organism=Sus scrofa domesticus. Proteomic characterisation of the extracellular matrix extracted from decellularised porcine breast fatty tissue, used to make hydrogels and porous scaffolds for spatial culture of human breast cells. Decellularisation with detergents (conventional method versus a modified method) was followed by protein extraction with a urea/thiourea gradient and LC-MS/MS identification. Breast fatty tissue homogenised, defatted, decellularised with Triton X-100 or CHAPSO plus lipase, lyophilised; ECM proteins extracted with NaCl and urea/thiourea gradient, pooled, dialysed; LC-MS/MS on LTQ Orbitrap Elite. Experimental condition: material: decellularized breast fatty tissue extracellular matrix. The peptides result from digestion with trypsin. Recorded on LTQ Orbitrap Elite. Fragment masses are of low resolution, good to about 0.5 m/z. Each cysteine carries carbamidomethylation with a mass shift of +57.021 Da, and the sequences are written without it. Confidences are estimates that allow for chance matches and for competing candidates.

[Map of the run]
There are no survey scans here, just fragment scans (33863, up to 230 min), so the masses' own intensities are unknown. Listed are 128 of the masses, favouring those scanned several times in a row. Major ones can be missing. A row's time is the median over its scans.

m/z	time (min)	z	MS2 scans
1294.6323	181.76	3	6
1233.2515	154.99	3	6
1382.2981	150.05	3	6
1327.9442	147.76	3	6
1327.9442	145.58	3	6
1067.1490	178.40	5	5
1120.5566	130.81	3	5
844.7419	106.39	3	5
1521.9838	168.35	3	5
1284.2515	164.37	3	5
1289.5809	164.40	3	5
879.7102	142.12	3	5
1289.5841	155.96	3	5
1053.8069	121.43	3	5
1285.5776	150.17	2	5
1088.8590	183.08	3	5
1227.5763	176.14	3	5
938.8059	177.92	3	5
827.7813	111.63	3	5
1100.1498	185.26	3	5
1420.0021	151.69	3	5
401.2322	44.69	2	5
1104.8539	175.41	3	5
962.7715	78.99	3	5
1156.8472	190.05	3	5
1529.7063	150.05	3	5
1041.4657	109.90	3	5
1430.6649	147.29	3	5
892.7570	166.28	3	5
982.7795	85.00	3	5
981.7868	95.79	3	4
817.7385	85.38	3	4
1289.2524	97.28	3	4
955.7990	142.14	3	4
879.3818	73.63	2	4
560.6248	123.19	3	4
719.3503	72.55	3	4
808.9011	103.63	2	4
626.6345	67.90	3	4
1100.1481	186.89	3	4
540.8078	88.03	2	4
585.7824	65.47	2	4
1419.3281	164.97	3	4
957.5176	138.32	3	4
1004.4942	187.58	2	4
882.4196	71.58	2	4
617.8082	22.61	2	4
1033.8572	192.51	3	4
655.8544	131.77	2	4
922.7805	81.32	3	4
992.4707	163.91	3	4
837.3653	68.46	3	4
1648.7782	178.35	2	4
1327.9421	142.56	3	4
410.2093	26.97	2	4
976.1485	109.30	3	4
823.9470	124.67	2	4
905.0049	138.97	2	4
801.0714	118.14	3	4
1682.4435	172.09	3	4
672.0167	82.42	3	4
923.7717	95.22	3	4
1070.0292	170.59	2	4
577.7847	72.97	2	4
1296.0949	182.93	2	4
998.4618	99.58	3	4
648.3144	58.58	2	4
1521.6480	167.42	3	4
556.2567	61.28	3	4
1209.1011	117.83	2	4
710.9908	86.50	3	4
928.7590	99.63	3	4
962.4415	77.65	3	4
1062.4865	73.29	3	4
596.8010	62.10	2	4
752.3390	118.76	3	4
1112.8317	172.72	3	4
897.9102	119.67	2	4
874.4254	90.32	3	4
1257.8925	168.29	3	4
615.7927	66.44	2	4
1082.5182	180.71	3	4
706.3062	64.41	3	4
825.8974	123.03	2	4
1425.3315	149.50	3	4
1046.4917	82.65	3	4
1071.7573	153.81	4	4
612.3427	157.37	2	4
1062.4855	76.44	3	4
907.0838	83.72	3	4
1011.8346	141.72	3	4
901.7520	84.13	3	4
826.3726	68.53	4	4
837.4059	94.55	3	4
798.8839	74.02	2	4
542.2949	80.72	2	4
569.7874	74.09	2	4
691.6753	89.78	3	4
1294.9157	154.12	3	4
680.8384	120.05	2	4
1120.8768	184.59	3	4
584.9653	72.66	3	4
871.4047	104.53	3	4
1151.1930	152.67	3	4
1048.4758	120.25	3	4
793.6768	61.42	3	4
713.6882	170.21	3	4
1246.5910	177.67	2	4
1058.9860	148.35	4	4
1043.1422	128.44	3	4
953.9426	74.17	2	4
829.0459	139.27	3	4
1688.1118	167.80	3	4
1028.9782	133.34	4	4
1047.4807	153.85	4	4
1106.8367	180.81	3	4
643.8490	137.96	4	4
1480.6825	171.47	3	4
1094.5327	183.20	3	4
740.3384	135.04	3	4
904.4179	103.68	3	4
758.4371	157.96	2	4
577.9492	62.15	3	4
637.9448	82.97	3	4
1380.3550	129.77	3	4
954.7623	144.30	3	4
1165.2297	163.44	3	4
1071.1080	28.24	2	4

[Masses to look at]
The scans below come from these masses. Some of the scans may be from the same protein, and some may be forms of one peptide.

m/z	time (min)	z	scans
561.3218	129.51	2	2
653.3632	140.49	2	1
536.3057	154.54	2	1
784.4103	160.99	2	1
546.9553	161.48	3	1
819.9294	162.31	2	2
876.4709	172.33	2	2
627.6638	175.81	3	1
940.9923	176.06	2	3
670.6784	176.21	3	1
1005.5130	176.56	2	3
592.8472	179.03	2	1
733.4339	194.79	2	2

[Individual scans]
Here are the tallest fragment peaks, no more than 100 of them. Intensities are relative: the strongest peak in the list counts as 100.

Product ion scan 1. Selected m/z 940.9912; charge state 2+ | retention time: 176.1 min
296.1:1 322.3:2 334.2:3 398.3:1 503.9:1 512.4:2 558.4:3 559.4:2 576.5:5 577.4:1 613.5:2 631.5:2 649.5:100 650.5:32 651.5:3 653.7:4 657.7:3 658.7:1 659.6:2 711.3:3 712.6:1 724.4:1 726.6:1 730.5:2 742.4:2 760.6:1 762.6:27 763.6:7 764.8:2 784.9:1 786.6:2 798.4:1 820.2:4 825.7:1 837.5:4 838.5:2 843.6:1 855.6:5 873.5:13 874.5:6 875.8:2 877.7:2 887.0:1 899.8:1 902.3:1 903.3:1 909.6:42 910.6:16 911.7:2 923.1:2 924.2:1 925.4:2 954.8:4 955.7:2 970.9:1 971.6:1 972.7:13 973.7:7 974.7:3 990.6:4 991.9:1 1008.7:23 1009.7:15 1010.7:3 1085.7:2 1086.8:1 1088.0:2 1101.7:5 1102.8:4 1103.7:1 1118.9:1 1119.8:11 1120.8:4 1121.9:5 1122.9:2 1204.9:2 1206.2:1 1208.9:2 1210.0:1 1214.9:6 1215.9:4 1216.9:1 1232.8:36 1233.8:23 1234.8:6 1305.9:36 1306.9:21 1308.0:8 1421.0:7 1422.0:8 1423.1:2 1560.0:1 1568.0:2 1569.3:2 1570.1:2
Matches:
- EIAFDPSLVFIPTEFR, probability 99%
Protein: Collagen alpha-3(VI) chain (COL6A3, A0A8D1N6W3)
Fragment ions: 322.3 (y2) | 558.4 (b5-H2O) | 576.5 (b5) | 577.4 (b5 iso1) | 631.5 (y5-H2O) | 649.5 (y5) | 650.5 (y5 iso1) | 653.7 (y11^2+) | 762.6 (y6) | 763.6 (y6 iso1) | 820.2 (y14^2+) | 855.6 (b8-H2O) | 873.5 (b8) | 874.5 (b8 iso1) | 909.6 (y7) | 910.6 (y7 iso1) | 972.7 (b9) | 973.7 (b9 iso1) | 990.6 (y8-H2O) | 1008.7 (y8) | 1009.7 (y8 iso1) | 1101.7 (b10-H2O) | 1102.8 (b10-H2O iso1) | 1119.8 (b10) | 1120.8 (b10 iso1) | 1121.9 (y9) | 1122.9 (y9 iso1) | 1208.9 (y10) | 1210.0 (y10 iso1) | 1214.9 (b11-H2O) | 1215.9 (b11-H2O iso1) | 1232.8 (b11) | 1233.8 (b11 iso1) | 1305.9 (y11) | 1306.9 (y11 iso1) | 1421.0 (y12) | 1422.0 (y12 iso1) | 1568.0 (y13)

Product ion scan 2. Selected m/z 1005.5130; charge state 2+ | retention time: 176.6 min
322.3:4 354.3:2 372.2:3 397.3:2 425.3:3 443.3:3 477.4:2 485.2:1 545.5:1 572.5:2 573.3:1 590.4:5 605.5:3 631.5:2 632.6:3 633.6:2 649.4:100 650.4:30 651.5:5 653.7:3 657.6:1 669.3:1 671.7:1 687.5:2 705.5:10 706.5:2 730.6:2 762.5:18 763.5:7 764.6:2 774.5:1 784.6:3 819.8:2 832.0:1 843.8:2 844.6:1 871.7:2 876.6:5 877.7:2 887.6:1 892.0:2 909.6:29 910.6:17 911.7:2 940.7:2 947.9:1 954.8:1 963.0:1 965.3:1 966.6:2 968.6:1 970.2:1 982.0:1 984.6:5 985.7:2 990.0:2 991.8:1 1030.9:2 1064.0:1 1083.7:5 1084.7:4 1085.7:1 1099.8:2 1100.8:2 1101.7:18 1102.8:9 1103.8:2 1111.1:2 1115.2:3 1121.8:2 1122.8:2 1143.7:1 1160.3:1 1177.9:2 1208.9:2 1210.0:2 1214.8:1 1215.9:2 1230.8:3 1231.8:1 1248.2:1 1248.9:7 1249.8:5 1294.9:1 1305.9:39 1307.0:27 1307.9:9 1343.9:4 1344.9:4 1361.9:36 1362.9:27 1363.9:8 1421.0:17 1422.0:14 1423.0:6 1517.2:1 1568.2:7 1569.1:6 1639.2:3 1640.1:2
Compared with scan 1, the neutral mass is about 129.04 Da heavier. Shared peaks include that scan's y5, y6, y7, y9, y10, y11, y11^2+ and y12. Moved by the same mass: scan 1's b5 to 705.5 (b6 here), b9 to 1101.7 (b10 here), b10 to 1248.9 (b11 here), b11 to 1361.9 (b12 here).
Matches:
- EEIAFDPSLVFIPTEFR, probability 99%
Protein: Collagen alpha-3(VI) chain (COL6A3, A0A8D1N6W3)
Fragment ions: 322.3 (y2) | 425.3 (b4-H2O) | 443.3 (b4) | 590.4 (b5) | 631.5 (y5-H2O) | 632.6 (y5-NH3) | 633.6 (y5-NH3 iso1) | 649.4 (y5) | 650.4 (y5 iso1) | 653.7 (y11^2+) | 687.5 (b6-H2O) | 705.5 (b6) | 706.5 (b6 iso1) | 762.5 (y6) | 763.5 (y6 iso1) | 876.6 (y15^2+) | 909.6 (y7) | 910.6 (y7 iso1) | 984.6 (b9-H2O) | 985.7 (b9-H2O iso1) | 1083.7 (b10-H2O) | 1101.7 (b10) | 1102.8 (b10 iso1) | 1121.8 (y9) | 1208.9 (y10) | 1210.0 (y10 iso1) | 1230.8 (b11-H2O) | 1231.8 (b11-H2O iso1) | 1248.9 (b11) | 1249.8 (b11 iso1) | 1305.9 (y11) | 1307.0 (y11 iso1) | 1343.9 (b12-H2O) | 1344.9 (b12-H2O iso1) | 1361.9 (b12) | 1362.9 (b12 iso1) | 1421.0 (y12) | 1422.0 (y12 iso1)

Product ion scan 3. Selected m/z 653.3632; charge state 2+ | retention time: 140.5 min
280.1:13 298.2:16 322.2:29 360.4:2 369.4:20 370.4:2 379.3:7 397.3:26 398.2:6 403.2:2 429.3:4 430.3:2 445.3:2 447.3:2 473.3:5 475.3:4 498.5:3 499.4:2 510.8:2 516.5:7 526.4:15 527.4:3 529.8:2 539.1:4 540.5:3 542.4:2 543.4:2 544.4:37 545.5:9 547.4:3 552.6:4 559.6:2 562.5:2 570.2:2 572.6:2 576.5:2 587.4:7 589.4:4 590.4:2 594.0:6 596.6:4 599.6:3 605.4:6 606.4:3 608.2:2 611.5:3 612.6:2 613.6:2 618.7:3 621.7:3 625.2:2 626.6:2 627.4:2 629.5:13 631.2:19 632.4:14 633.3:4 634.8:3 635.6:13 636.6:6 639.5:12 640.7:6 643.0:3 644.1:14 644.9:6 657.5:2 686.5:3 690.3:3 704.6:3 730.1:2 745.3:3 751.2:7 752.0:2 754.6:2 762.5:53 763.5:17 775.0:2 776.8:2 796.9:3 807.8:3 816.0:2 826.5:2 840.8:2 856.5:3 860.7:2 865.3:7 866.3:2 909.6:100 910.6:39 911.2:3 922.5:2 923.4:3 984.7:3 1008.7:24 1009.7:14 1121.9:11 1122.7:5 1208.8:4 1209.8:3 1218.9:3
Compared with scan 1, this peptide measures about 575.26 Da lighter. Shared peaks include scan 1's y2, y6, y7, y8, y9 and y10. Shifted by that mass: that scan's b8 to 298.2 (b3 here), b9 to 397.3 (b4 here), b10 to 544.4 (b5 here), b11 to 657.5 (b6 here).
Matches:
- PSLVFIPTEFR, probability 99%
Protein: Collagen alpha-3(VI) chain (COL6A3, A0A8D1N6W3)
Fragment ions: 280.1 (b3-H2O) | 298.2 (b3) | 322.2 (y2) | 369.4 (a4) | 379.3 (b4-H2O) | 397.3 (b4) | 398.2 (b4 iso1) | 526.4 (b5-H2O) | 527.4 (b5-H2O iso1) | 544.4 (b5) | 545.5 (b5 iso1) | 629.5 (a6) | 639.5 (b6-H2O) | 657.5 (b6) | 754.6 (b7) | 762.5 (y6) | 763.5 (y6 iso1) | 909.6 (y7) | 910.6 (y7 iso1) | 984.7 (b9) | 1008.7 (y8) | 1009.7 (y8 iso1) | 1121.9 (y9) | 1122.7 (y9 iso1) | 1208.8 (y10) | 1209.8 (y10 iso1)

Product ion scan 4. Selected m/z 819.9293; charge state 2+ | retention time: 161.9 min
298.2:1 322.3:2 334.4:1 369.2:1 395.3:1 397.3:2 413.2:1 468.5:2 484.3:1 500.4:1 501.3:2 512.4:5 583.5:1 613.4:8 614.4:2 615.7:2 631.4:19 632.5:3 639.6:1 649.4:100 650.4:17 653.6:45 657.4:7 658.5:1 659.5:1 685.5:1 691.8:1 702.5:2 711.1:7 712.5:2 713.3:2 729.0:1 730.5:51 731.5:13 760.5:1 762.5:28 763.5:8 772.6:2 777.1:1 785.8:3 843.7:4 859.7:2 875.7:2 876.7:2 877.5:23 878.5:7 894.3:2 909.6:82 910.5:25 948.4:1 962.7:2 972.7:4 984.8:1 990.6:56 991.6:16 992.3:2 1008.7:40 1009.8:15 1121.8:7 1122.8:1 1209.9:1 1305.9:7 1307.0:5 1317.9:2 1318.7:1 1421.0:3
Compared with scan 1, this peptide measures about 242.12 Da lighter. Shared peaks include that scan's y5, y6, y7, y8, y9, y11, y11^2+ and y12. Moved by the same mass: that scan's b8 to 631.4 (b6 here), b9 to 730.5 (b7 here), b10 to 877.5 (b8 here), b11 to 990.6 (b9 here).
Matches:
- AFDPSLVFIPTEFR, probability 99%
Protein: Collagen alpha-3(VI) chain (COL6A3, A0A8D1N6W3)
Fragment ions: 322.3 (y2) | 501.3 (b5-NH3) | 613.4 (b6-H2O) | 631.4 (b6) | 649.4 (y5) | 650.4 (y5 iso1) | 653.6 (y11^2+) | 711.1 (y12^2+) | 730.5 (b7) | 731.5 (b7 iso1) | 762.5 (y6) | 763.5 (y6 iso1) | 877.5 (b8) | 878.5 (b8 iso1) | 909.6 (y7) | 910.5 (y7 iso1) | 972.7 (b9-H2O) | 990.6 (b9) | 1008.7 (y8) | 1009.8 (y8 iso1) | 1121.8 (y9) | 1122.8 (y9 iso1) | 1305.9 (y11) | 1307.0 (y11 iso1) | 1317.9 (b12) | 1318.7 (b12 iso1) | 1421.0 (y12)

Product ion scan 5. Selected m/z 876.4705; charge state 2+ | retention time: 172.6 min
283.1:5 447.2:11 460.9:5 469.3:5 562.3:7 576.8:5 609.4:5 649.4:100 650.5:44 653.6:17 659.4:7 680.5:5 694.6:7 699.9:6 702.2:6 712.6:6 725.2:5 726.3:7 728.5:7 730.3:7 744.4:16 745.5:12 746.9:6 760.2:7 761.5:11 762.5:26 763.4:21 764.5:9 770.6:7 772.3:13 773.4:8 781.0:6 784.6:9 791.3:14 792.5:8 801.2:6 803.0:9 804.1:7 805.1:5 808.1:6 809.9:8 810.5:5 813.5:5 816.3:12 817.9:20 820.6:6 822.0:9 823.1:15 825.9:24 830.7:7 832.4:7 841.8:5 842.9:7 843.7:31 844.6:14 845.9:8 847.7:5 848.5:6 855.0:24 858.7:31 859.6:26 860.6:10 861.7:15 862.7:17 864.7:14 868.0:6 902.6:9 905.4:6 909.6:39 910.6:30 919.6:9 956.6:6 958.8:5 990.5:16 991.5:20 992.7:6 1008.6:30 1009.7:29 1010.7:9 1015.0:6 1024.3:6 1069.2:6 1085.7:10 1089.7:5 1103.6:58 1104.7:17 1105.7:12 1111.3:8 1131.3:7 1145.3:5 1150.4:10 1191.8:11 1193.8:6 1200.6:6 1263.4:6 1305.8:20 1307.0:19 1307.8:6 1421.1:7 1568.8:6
Compared with scan 4, the neutral mass is about 113.08 Da heavier. The peaks in common include that scan's y5, y6, y7, y8, y11 and y11^2+. Shifted by that mass: scan 4's b6 to 744.4 (b7 here), b7 to 843.7 (b8 here), b8 to 990.5 (b9 here), b9 to 1103.6 (b10 here).
Matches:
- IAFDPSLVFIPTEFR, probability 99%
Protein: Collagen alpha-3(VI) chain (COL6A3, A0A8D1N6W3)
Fragment ions: 447.2 (b4) | 649.4 (y5) | 650.5 (y5 iso1) | 653.6 (y11^2+) | 726.3 (b7-H2O) | 744.4 (b7) | 762.5 (y6) | 784.6 (y13^2+) | 843.7 (b8) | 844.6 (b8 iso1) | 909.6 (y7) | 990.5 (b9) | 1008.6 (y8) | 1085.7 (b10-H2O) | 1103.6 (b10) | 1104.7 (b10 iso1) | 1200.6 (b11) | 1305.8 (y11) | 1307.0 (y11 iso1)

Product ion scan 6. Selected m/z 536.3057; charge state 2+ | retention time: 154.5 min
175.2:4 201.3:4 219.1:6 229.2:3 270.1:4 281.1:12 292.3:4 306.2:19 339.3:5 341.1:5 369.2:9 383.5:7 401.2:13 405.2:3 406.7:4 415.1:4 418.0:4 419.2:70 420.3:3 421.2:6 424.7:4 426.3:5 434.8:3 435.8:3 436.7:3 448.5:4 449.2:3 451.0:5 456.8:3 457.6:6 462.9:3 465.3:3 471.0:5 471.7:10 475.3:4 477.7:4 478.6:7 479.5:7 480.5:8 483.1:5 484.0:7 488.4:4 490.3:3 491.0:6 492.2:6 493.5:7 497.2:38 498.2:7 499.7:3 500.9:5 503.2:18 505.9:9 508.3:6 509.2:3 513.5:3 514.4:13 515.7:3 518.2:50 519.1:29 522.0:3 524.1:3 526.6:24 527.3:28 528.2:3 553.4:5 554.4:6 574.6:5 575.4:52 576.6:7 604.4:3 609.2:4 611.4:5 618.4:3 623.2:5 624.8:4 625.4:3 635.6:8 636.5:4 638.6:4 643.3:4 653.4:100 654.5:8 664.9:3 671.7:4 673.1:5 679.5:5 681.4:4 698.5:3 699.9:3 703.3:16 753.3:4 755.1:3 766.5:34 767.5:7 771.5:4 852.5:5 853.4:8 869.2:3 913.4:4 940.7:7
Matches:
- ASPLQGVLSSL, probability 99%
Protein: Collagen alpha-3(VI) chain (COL6A3, A0A8D1N6W3)
Fragment ions: 219.1 (y2) | 306.2 (y3) | 369.2 (b4) | 401.2 (y4-H2O) | 419.2 (y4) | 420.3 (y4 iso1) | 497.2 (b5) | 498.2 (b5 iso1) | 518.2 (y5) | 527.3 (p-H2O^2+) | 575.4 (y6) | 653.4 (b7) | 654.5 (b7 iso1) | 703.3 (y7) | 766.5 (b8) | 767.5 (b8 iso1) | 853.4 (b9)

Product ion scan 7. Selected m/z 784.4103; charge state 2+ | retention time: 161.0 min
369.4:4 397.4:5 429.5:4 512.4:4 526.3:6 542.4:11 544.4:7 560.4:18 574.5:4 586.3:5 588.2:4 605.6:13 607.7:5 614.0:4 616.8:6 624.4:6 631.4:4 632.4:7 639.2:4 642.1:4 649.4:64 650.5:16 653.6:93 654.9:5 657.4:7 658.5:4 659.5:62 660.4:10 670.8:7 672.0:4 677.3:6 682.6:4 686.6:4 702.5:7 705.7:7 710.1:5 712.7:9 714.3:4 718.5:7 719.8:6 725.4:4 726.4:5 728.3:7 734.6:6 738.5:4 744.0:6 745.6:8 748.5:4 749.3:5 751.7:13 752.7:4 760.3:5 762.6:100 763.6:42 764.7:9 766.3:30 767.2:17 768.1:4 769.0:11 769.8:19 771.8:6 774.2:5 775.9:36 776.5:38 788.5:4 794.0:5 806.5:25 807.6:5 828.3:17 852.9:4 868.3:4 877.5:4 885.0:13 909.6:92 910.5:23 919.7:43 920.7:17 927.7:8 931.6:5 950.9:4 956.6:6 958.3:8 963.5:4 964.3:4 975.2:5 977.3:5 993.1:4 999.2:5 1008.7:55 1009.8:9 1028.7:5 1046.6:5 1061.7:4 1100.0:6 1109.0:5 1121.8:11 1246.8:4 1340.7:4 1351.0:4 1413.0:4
Relative to scan 4, this peptide measures about 71.04 Da lighter. The peaks in common include that scan's y5, y6, y7, y8, y9 and y11^2+. Moved by the same mass: that scan's b6 to 560.4 (b5 here), b7 to 659.5 (b6 here), b8 to 806.5 (b7 here), b9 to 919.7 (b8 here), b12 to 1246.8 (b11 here).
Matches:
- FDPSLVFIPTEFR, probability 99%
Protein: Collagen alpha-3(VI) chain (COL6A3, A0A8D1N6W3)
Fragment ions: 542.4 (b5-H2O) | 560.4 (b5) | 632.4 (y5-NH3) | 649.4 (y5) | 650.5 (y5 iso1) | 653.6 (y11^2+) | 659.5 (b6) | 660.4 (b6 iso1) | 745.6 (y6-NH3) | 762.6 (y6) | 763.6 (y6 iso1) | 775.9 (p-H2O^2+) | 788.5 (b7-H2O) | 806.5 (b7) | 807.6 (b7 iso1) | 909.6 (y7) | 910.5 (y7 iso1) | 919.7 (b8) | 920.7 (b8 iso1) | 1008.7 (y8) | 1009.8 (y8 iso1) | 1121.8 (y9) | 1246.8 (b11)

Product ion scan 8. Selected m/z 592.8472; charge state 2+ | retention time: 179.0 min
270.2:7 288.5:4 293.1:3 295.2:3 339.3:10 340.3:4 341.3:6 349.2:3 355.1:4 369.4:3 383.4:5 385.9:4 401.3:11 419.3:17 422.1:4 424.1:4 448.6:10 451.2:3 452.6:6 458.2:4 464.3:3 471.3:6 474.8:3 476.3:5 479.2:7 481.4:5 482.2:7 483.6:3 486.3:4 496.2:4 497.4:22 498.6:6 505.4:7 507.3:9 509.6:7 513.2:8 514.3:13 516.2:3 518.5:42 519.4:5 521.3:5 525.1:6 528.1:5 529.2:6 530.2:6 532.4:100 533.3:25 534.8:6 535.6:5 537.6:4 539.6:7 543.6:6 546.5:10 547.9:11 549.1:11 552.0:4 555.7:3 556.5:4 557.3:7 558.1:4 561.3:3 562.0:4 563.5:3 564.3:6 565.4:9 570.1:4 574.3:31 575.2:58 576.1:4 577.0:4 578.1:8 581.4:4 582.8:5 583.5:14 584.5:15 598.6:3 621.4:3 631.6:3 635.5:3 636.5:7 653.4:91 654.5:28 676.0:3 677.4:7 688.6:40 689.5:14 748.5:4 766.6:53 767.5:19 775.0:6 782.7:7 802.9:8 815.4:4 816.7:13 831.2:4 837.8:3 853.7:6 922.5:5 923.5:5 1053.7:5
Against scan 6, the neutral mass is about 113.08 Da heavier. Shared peaks include that scan's b4, b5, b7 and b8. Moved by the same mass: that scan's y3 to 419.3 (y4 here), y4 to 532.4 (y5 here), y6 to 688.6 (y7 here), y7 to 816.7 (y8 here).
Matches:
- ASPLQGVLSSLL, probability 99%
Protein: Collagen alpha-3(VI) chain (COL6A3, A0A8D1N6W3)
Fragment ions: 341.3 (a4) | 369.4 (b4) | 401.3 (y4-H2O) | 419.3 (y4) | 479.2 (b5-H2O) | 497.4 (b5) | 514.3 (y5-H2O) | 532.4 (y5) | 533.3 (y5 iso1) | 636.5 (b7-NH3) | 653.4 (b7) | 654.5 (b7 iso1) | 688.6 (y7) | 689.5 (y7 iso1) | 748.5 (b8-H2O) | 766.6 (b8) | 767.5 (b8 iso1) | 816.7 (y8) | 922.5 (b10-H2O) | 1053.7 (b11)

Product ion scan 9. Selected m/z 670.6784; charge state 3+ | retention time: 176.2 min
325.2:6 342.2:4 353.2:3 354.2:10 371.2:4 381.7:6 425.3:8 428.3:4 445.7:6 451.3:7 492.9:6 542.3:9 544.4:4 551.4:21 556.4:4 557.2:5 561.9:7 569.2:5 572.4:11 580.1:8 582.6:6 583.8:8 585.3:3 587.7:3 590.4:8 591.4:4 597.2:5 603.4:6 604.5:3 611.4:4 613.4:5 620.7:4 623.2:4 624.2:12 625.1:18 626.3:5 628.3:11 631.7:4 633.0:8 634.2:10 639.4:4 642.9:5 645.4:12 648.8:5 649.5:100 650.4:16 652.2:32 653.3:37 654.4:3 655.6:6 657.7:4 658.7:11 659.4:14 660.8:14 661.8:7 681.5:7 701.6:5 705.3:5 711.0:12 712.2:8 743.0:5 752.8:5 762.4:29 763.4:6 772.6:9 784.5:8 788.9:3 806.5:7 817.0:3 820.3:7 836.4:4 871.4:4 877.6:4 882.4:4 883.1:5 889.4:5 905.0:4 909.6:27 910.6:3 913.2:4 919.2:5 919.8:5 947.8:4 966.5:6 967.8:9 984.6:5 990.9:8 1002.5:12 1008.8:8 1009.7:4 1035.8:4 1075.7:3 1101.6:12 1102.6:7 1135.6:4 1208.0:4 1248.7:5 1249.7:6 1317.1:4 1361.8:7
The same neutral mass as scan 2, at another charge and at about the same time. Recurring here: that scan's b5, b6, b10, b11, b12, y5, y6 and y11^2+.
Matches:
- EEIAFDPSLVFIPTEFR, probability 99%
Protein: Collagen alpha-3(VI) chain (COL6A3, A0A8D1N6W3)
Fragment ions: 354.2 (b3-H2O) | 451.3 (y3) | 542.3 (b10-H2O^2+) | 551.4 (b10^2+) | 572.4 (b5-H2O) | 590.4 (b5) | 591.4 (b5 iso1) | 625.1 (b11^2+) | 649.5 (y5) | 650.4 (y5 iso1) | 653.3 (y11^2+) | 705.3 (b6) | 711.0 (y12^2+) | 762.4 (y6) | 763.4 (y6 iso1) | 889.4 (b8) | 909.6 (y7 or b16-H2O^2+) | 1002.5 (b9) | 1008.8 (y8) | 1009.7 (y8 iso1) | 1101.6 (b10) | 1102.6 (b10 iso1) | 1248.7 (b11) | 1361.8 (b12)

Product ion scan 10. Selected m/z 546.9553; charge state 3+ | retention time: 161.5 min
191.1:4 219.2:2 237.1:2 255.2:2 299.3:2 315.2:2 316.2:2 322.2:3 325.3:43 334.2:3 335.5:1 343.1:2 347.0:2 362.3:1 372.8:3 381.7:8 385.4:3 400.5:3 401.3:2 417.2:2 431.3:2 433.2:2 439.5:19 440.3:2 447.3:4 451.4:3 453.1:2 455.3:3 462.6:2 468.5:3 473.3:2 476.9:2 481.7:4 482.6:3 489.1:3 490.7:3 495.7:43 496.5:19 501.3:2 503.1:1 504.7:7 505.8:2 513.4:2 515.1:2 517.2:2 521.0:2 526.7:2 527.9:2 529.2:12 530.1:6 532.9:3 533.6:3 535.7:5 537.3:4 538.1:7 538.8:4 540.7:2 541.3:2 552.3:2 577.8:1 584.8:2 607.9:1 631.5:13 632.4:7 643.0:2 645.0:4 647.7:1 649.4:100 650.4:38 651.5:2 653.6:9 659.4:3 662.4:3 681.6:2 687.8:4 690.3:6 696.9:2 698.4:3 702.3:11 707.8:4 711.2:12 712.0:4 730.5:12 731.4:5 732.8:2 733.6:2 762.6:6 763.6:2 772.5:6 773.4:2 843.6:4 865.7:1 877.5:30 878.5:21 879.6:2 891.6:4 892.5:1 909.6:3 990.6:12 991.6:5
Same neutral mass as scan 4, at another charge and at about the same time. Shared peaks include scan 4's b7, b8, b9, y5, y6, y7, y11^2+ and y12^2+.
Matches:
- AFDPSLVFIPTEFR, probability 99%
Protein: Collagen alpha-3(VI) chain (COL6A3, A0A8D1N6W3)
Fragment ions: 325.3 (y5^2+) | 334.2 (b3) | 431.3 (b4) | 439.5 (b8^2+) | 451.4 (y3) | 495.7 (b9^2+) | 631.5 (b6) | 649.4 (y5) | 650.4 (y5 iso1) | 653.6 (y11^2+) | 711.2 (y12^2+) | 730.5 (b7) | 731.4 (b7 iso1) | 762.6 (y6) | 763.6 (y6 iso1) | 877.5 (b8) | 878.5 (b8 iso1) | 909.6 (y7) | 990.6 (b9)

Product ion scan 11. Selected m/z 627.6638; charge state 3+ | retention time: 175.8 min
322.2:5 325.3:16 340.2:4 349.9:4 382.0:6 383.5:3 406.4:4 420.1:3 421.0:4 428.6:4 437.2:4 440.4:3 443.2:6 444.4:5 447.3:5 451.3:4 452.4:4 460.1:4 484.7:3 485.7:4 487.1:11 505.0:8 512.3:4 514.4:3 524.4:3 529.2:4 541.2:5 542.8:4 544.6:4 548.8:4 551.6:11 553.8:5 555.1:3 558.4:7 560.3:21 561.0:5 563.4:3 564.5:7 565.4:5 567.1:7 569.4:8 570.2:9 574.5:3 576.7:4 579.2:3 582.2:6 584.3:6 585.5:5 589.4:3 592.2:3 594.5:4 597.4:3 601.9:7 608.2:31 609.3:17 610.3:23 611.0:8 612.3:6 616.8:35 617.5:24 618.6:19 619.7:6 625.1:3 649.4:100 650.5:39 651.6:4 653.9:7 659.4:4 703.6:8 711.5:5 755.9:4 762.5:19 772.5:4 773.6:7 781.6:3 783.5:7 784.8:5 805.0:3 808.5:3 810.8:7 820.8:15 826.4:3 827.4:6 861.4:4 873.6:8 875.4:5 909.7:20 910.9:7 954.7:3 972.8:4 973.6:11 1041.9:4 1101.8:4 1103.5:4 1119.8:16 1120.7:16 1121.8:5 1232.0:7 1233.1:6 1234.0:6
Same neutral mass as scan 1, in a different charge state and at about the same time. The peaks in common include scan 1's b8, b9, b10, y5, y6 and y7.
Matches:
- EIAFDPSLVFIPTEFR, probability 99%
Protein: Collagen alpha-3(VI) chain (COL6A3, A0A8D1N6W3)
Fragment ions: 325.3 (y5^2+) | 451.3 (y3) | 487.1 (b9^2+) | 551.6 (b10-H2O^2+) | 558.4 (b5-H2O) | 560.3 (b10^2+) | 608.2 (b11-H2O^2+) | 616.8 (b11^2+) | 649.4 (y5) | 650.5 (y5 iso1) | 762.5 (y6) | 873.6 (b8) | 909.7 (y7) | 910.9 (y7 iso1) | 972.8 (b9) | 1119.8 (b10)

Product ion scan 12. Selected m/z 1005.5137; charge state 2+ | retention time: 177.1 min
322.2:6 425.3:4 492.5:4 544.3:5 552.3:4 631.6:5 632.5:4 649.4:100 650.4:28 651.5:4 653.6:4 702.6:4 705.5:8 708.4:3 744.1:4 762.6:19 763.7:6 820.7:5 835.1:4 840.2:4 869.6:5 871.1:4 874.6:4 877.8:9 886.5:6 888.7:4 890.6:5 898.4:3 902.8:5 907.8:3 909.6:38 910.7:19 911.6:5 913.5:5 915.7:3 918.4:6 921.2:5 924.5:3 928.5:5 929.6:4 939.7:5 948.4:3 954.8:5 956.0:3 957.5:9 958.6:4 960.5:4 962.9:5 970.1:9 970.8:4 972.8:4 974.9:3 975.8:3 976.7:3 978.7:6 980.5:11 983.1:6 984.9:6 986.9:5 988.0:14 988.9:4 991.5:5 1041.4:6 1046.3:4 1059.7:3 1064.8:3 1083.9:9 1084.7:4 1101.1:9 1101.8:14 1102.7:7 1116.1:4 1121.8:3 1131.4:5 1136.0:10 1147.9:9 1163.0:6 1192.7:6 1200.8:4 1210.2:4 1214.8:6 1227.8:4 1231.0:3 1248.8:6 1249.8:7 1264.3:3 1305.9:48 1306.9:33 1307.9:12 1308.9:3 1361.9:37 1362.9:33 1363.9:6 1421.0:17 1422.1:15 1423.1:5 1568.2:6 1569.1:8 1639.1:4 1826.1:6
Same neutral mass as scan 9, in a different charge state. Recurring here: scan 9's b6, b10, b11, b12, y5 and y6.
Matches:
- EEIAFDPSLVFIPTEFR, probability 99%
Protein: Collagen alpha-3(VI) chain (COL6A3, A0A8D1N6W3)
Fragment ions: 322.2 (y2) | 425.3 (b4-H2O) | 649.4 (y5) | 650.4 (y5 iso1) | 705.5 (b6) | 762.6 (y6) | 763.7 (y6 iso1) | 909.6 (y7) | 910.7 (y7 iso1) | 1083.9 (b10-H2O) | 1084.7 (b10-H2O iso1) | 1101.8 (b10) | 1102.7 (b10 iso1) | 1121.8 (y9) | 1248.8 (b11) | 1305.9 (y11) | 1306.9 (y11 iso1) | 1361.9 (b12) | 1362.9 (b12 iso1) | 1421.0 (y12) | 1422.1 (y12 iso1) | 1639.1 (y14)

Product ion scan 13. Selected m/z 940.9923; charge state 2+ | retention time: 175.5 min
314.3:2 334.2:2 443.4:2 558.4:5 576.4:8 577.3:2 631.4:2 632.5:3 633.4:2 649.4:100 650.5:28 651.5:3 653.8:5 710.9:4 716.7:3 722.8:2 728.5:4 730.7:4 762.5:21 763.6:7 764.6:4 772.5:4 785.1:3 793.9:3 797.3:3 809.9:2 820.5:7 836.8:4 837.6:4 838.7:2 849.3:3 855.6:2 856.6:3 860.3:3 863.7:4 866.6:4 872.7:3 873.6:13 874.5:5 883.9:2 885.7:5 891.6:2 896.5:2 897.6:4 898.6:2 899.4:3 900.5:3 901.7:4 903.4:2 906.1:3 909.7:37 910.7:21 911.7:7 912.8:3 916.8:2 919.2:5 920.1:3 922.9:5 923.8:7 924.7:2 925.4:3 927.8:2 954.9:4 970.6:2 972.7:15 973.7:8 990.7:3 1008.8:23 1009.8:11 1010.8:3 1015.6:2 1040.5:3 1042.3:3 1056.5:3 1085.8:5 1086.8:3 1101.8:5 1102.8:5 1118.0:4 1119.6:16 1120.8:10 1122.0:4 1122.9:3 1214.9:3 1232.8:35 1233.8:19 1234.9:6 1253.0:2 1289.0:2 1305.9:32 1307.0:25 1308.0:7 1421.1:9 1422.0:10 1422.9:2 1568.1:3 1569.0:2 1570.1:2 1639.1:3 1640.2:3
The same neutral mass as scan 11, in a different charge state and at about the same time. Shared peaks include that scan's b8, b9, b10, y5, y6 and y7.
Matches:
- EIAFDPSLVFIPTEFR, probability 99%
Protein: Collagen alpha-3(VI) chain (COL6A3, A0A8D1N6W3)
Fragment ions: 314.3 (b3) | 443.4 (b4-H2O) | 558.4 (b5-H2O) | 576.4 (b5) | 577.3 (b5 iso1) | 632.5 (y5-NH3) | 649.4 (y5) | 650.5 (y5 iso1) | 762.5 (y6) | 763.6 (y6 iso1) | 855.6 (b8-H2O) | 873.6 (b8) | 874.5 (b8 iso1) | 891.6 (y7-H2O) | 909.7 (y7) | 910.7 (y7 iso1) | 972.7 (b9) | 973.7 (b9 iso1) | 990.7 (y8-H2O) | 1008.8 (y8) | 1009.8 (y8 iso1) | 1101.8 (b10-H2O) | 1119.6 (b10) | 1120.8 (b10 iso1) | 1214.9 (b11-H2O) | 1232.8 (b11) | 1233.8 (b11 iso1) | 1305.9 (y11) | 1307.0 (y11 iso1) | 1421.1 (y12) | 1422.0 (y12 iso1) | 1568.1 (y13) | 1569.0 (y13 iso1) | 1639.1 (y14) | 1640.2 (y14 iso1)

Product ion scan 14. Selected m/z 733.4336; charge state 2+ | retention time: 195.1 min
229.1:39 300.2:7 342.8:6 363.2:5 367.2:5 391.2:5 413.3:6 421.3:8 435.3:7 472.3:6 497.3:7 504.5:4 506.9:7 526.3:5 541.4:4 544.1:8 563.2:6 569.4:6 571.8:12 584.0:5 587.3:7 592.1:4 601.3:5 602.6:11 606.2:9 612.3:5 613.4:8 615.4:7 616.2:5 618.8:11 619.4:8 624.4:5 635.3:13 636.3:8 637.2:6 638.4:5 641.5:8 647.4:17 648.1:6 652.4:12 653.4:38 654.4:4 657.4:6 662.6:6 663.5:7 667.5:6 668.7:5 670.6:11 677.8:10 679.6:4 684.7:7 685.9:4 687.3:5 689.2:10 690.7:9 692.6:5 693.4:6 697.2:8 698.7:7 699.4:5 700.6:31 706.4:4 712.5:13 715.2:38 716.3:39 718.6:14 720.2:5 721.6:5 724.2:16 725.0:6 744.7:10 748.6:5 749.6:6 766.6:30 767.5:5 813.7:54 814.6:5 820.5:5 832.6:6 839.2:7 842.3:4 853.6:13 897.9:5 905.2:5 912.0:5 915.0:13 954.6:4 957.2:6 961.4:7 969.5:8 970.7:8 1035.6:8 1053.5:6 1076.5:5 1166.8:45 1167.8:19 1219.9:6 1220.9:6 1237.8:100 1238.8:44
Relative to scan 8, the neutral mass is about 281.17 Da heavier. The peaks in common include scan 8's b5, b7 and b8. Moved by the same mass: scan 8's y4 to 700.6 (y7 here), y5 to 813.7 (y8 here).
Matches:
- ASPLQGVLSSLLAPL, probability 99%
Protein: Collagen alpha-3(VI) chain (COL6A3, A0A8D1N6W3)
Fragment ions: 229.1 (y2) | 300.2 (y3) | 413.3 (y4) | 497.3 (b5) | 613.4 (y6) | 653.4 (b7) | 654.4 (b7 iso1) | 700.6 (y7) | 748.6 (b8-H2O) | 766.6 (b8) | 767.5 (b8 iso1) | 813.7 (y8) | 814.6 (y8 iso1) | 853.6 (b9) | 1166.8 (b12) | 1167.8 (b12 iso1) | 1237.8 (b13) | 1238.8 (b13 iso1)

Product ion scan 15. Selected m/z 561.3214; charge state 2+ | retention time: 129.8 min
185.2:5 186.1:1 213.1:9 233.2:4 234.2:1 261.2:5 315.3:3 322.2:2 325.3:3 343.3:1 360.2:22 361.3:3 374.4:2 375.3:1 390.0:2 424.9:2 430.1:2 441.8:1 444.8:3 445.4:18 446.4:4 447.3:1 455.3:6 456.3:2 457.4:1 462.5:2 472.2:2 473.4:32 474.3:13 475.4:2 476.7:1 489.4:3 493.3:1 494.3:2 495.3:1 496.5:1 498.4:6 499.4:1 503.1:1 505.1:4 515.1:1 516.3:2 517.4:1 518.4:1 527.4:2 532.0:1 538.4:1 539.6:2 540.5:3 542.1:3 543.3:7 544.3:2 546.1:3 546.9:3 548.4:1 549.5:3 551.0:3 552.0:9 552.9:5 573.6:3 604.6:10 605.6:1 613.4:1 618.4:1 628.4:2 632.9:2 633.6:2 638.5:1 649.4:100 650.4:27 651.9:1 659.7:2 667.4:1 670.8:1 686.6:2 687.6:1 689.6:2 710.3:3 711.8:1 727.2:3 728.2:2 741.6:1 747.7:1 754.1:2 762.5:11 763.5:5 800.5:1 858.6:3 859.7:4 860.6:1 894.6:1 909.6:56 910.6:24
Against scan 3, the neutral mass is about 184.08 Da lighter. Shared peaks include that scan's y2, y6 and y7. Shifted by that mass: that scan's b4 to 213.1 (b2 here), b5 to 360.2 (b3 here), b6 to 473.4 (b4 here).
Matches:
- LVFIPTEFR, probability 99%
Protein: Collagen alpha-3(VI) chain (COL6A3, A0A8D1N6W3)
Fragment ions: 185.2 (a2) | 213.1 (b2) | 322.2 (y2) | 325.3 (y5^2+) | 360.2 (b3) | 361.3 (b3 iso1) | 445.4 (a4) | 473.4 (b4) | 474.3 (b4 iso1) | 649.4 (y5) | 650.4 (y5 iso1) | 762.5 (y6) | 763.5 (y6 iso1) | 909.6 (y7) | 910.6 (y7 iso1)

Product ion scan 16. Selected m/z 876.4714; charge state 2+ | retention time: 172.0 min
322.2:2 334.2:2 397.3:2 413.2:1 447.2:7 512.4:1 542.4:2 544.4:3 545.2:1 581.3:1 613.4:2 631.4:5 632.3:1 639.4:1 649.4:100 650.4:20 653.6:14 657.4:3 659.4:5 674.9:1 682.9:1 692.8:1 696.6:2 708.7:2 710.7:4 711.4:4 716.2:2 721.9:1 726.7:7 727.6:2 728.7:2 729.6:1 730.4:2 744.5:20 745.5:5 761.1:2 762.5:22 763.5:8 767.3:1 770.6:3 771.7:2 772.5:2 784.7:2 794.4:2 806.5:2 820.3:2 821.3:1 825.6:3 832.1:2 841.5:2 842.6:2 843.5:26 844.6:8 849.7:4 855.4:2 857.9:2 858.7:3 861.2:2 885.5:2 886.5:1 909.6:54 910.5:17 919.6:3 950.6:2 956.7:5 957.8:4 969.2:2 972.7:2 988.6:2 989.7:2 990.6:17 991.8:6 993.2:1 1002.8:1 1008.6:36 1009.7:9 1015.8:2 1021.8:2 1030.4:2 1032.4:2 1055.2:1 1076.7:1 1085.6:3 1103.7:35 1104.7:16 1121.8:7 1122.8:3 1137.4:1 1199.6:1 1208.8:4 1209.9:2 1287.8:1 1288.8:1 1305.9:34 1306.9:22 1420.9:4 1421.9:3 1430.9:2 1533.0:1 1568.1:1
The same precursor as scan 5. Recurring here: that scan's b9, b10, y5, y6, y7, y8, y11 and y11^2+.
Matches:
- IAFDPSLVFIPTEFR, probability 99%
Protein: Collagen alpha-3(VI) chain (COL6A3, A0A8D1N6W3)
Fragment ions: 322.2 (y2) | 447.2 (b4) | 544.4 (b5) | 545.2 (b5 iso1) | 649.4 (y5) | 650.4 (y5 iso1) | 653.6 (y11^2+) | 744.5 (b7) | 762.5 (y6) | 763.5 (y6 iso1) | 825.6 (b8-H2O) | 843.5 (b8) | 844.6 (b8 iso1) | 909.6 (y7) | 910.5 (y7 iso1) | 990.6 (b9) | 991.8 (b9 iso1) | 1008.6 (y8) | 1009.7 (y8 iso1) | 1103.7 (b10) | 1104.7 (b10 iso1) | 1121.8 (y9) | 1122.8 (y9 iso1) | 1208.8 (y10) | 1209.9 (y10 iso1) | 1305.9 (y11) | 1306.9 (y11 iso1) | 1420.9 (y12) | 1421.9 (y12 iso1) | 1430.9 (b13)

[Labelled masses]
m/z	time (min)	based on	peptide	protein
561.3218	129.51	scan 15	LVFIPTEFR	COL6A3
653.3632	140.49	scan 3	PSLVFIPTEFR	COL6A3
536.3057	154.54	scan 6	ASPLQGVLSSL	COL6A3
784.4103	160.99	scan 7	FDPSLVFIPTEFR	COL6A3
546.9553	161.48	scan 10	AFDPSLVFIPTEFR	COL6A3
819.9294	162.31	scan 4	AFDPSLVFIPTEFR	COL6A3
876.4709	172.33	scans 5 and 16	IAFDPSLVFIPTEFR	COL6A3
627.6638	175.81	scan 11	EIAFDPSLVFIPTEFR	COL6A3
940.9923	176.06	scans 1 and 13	EIAFDPSLVFIPTEFR	COL6A3
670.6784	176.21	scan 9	EEIAFDPSLVFIPTEFR	COL6A3
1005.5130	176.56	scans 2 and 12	EEIAFDPSLVFIPTEFR	COL6A3
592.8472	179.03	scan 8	ASPLQGVLSSLL	COL6A3
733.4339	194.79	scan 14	ASPLQGVLSSLLAPL	COL6A3

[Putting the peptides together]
- Scans 1, 2, 3, 4, 5, 6, 7, 8, 9, 10, 11, 12, 13, 14, 15 and 16: 10 peptides of Collagen alpha-3(VI) chain (COL6A3, A0A8D1N6W3). These scans cover residues 386-417 of its 2917 residues.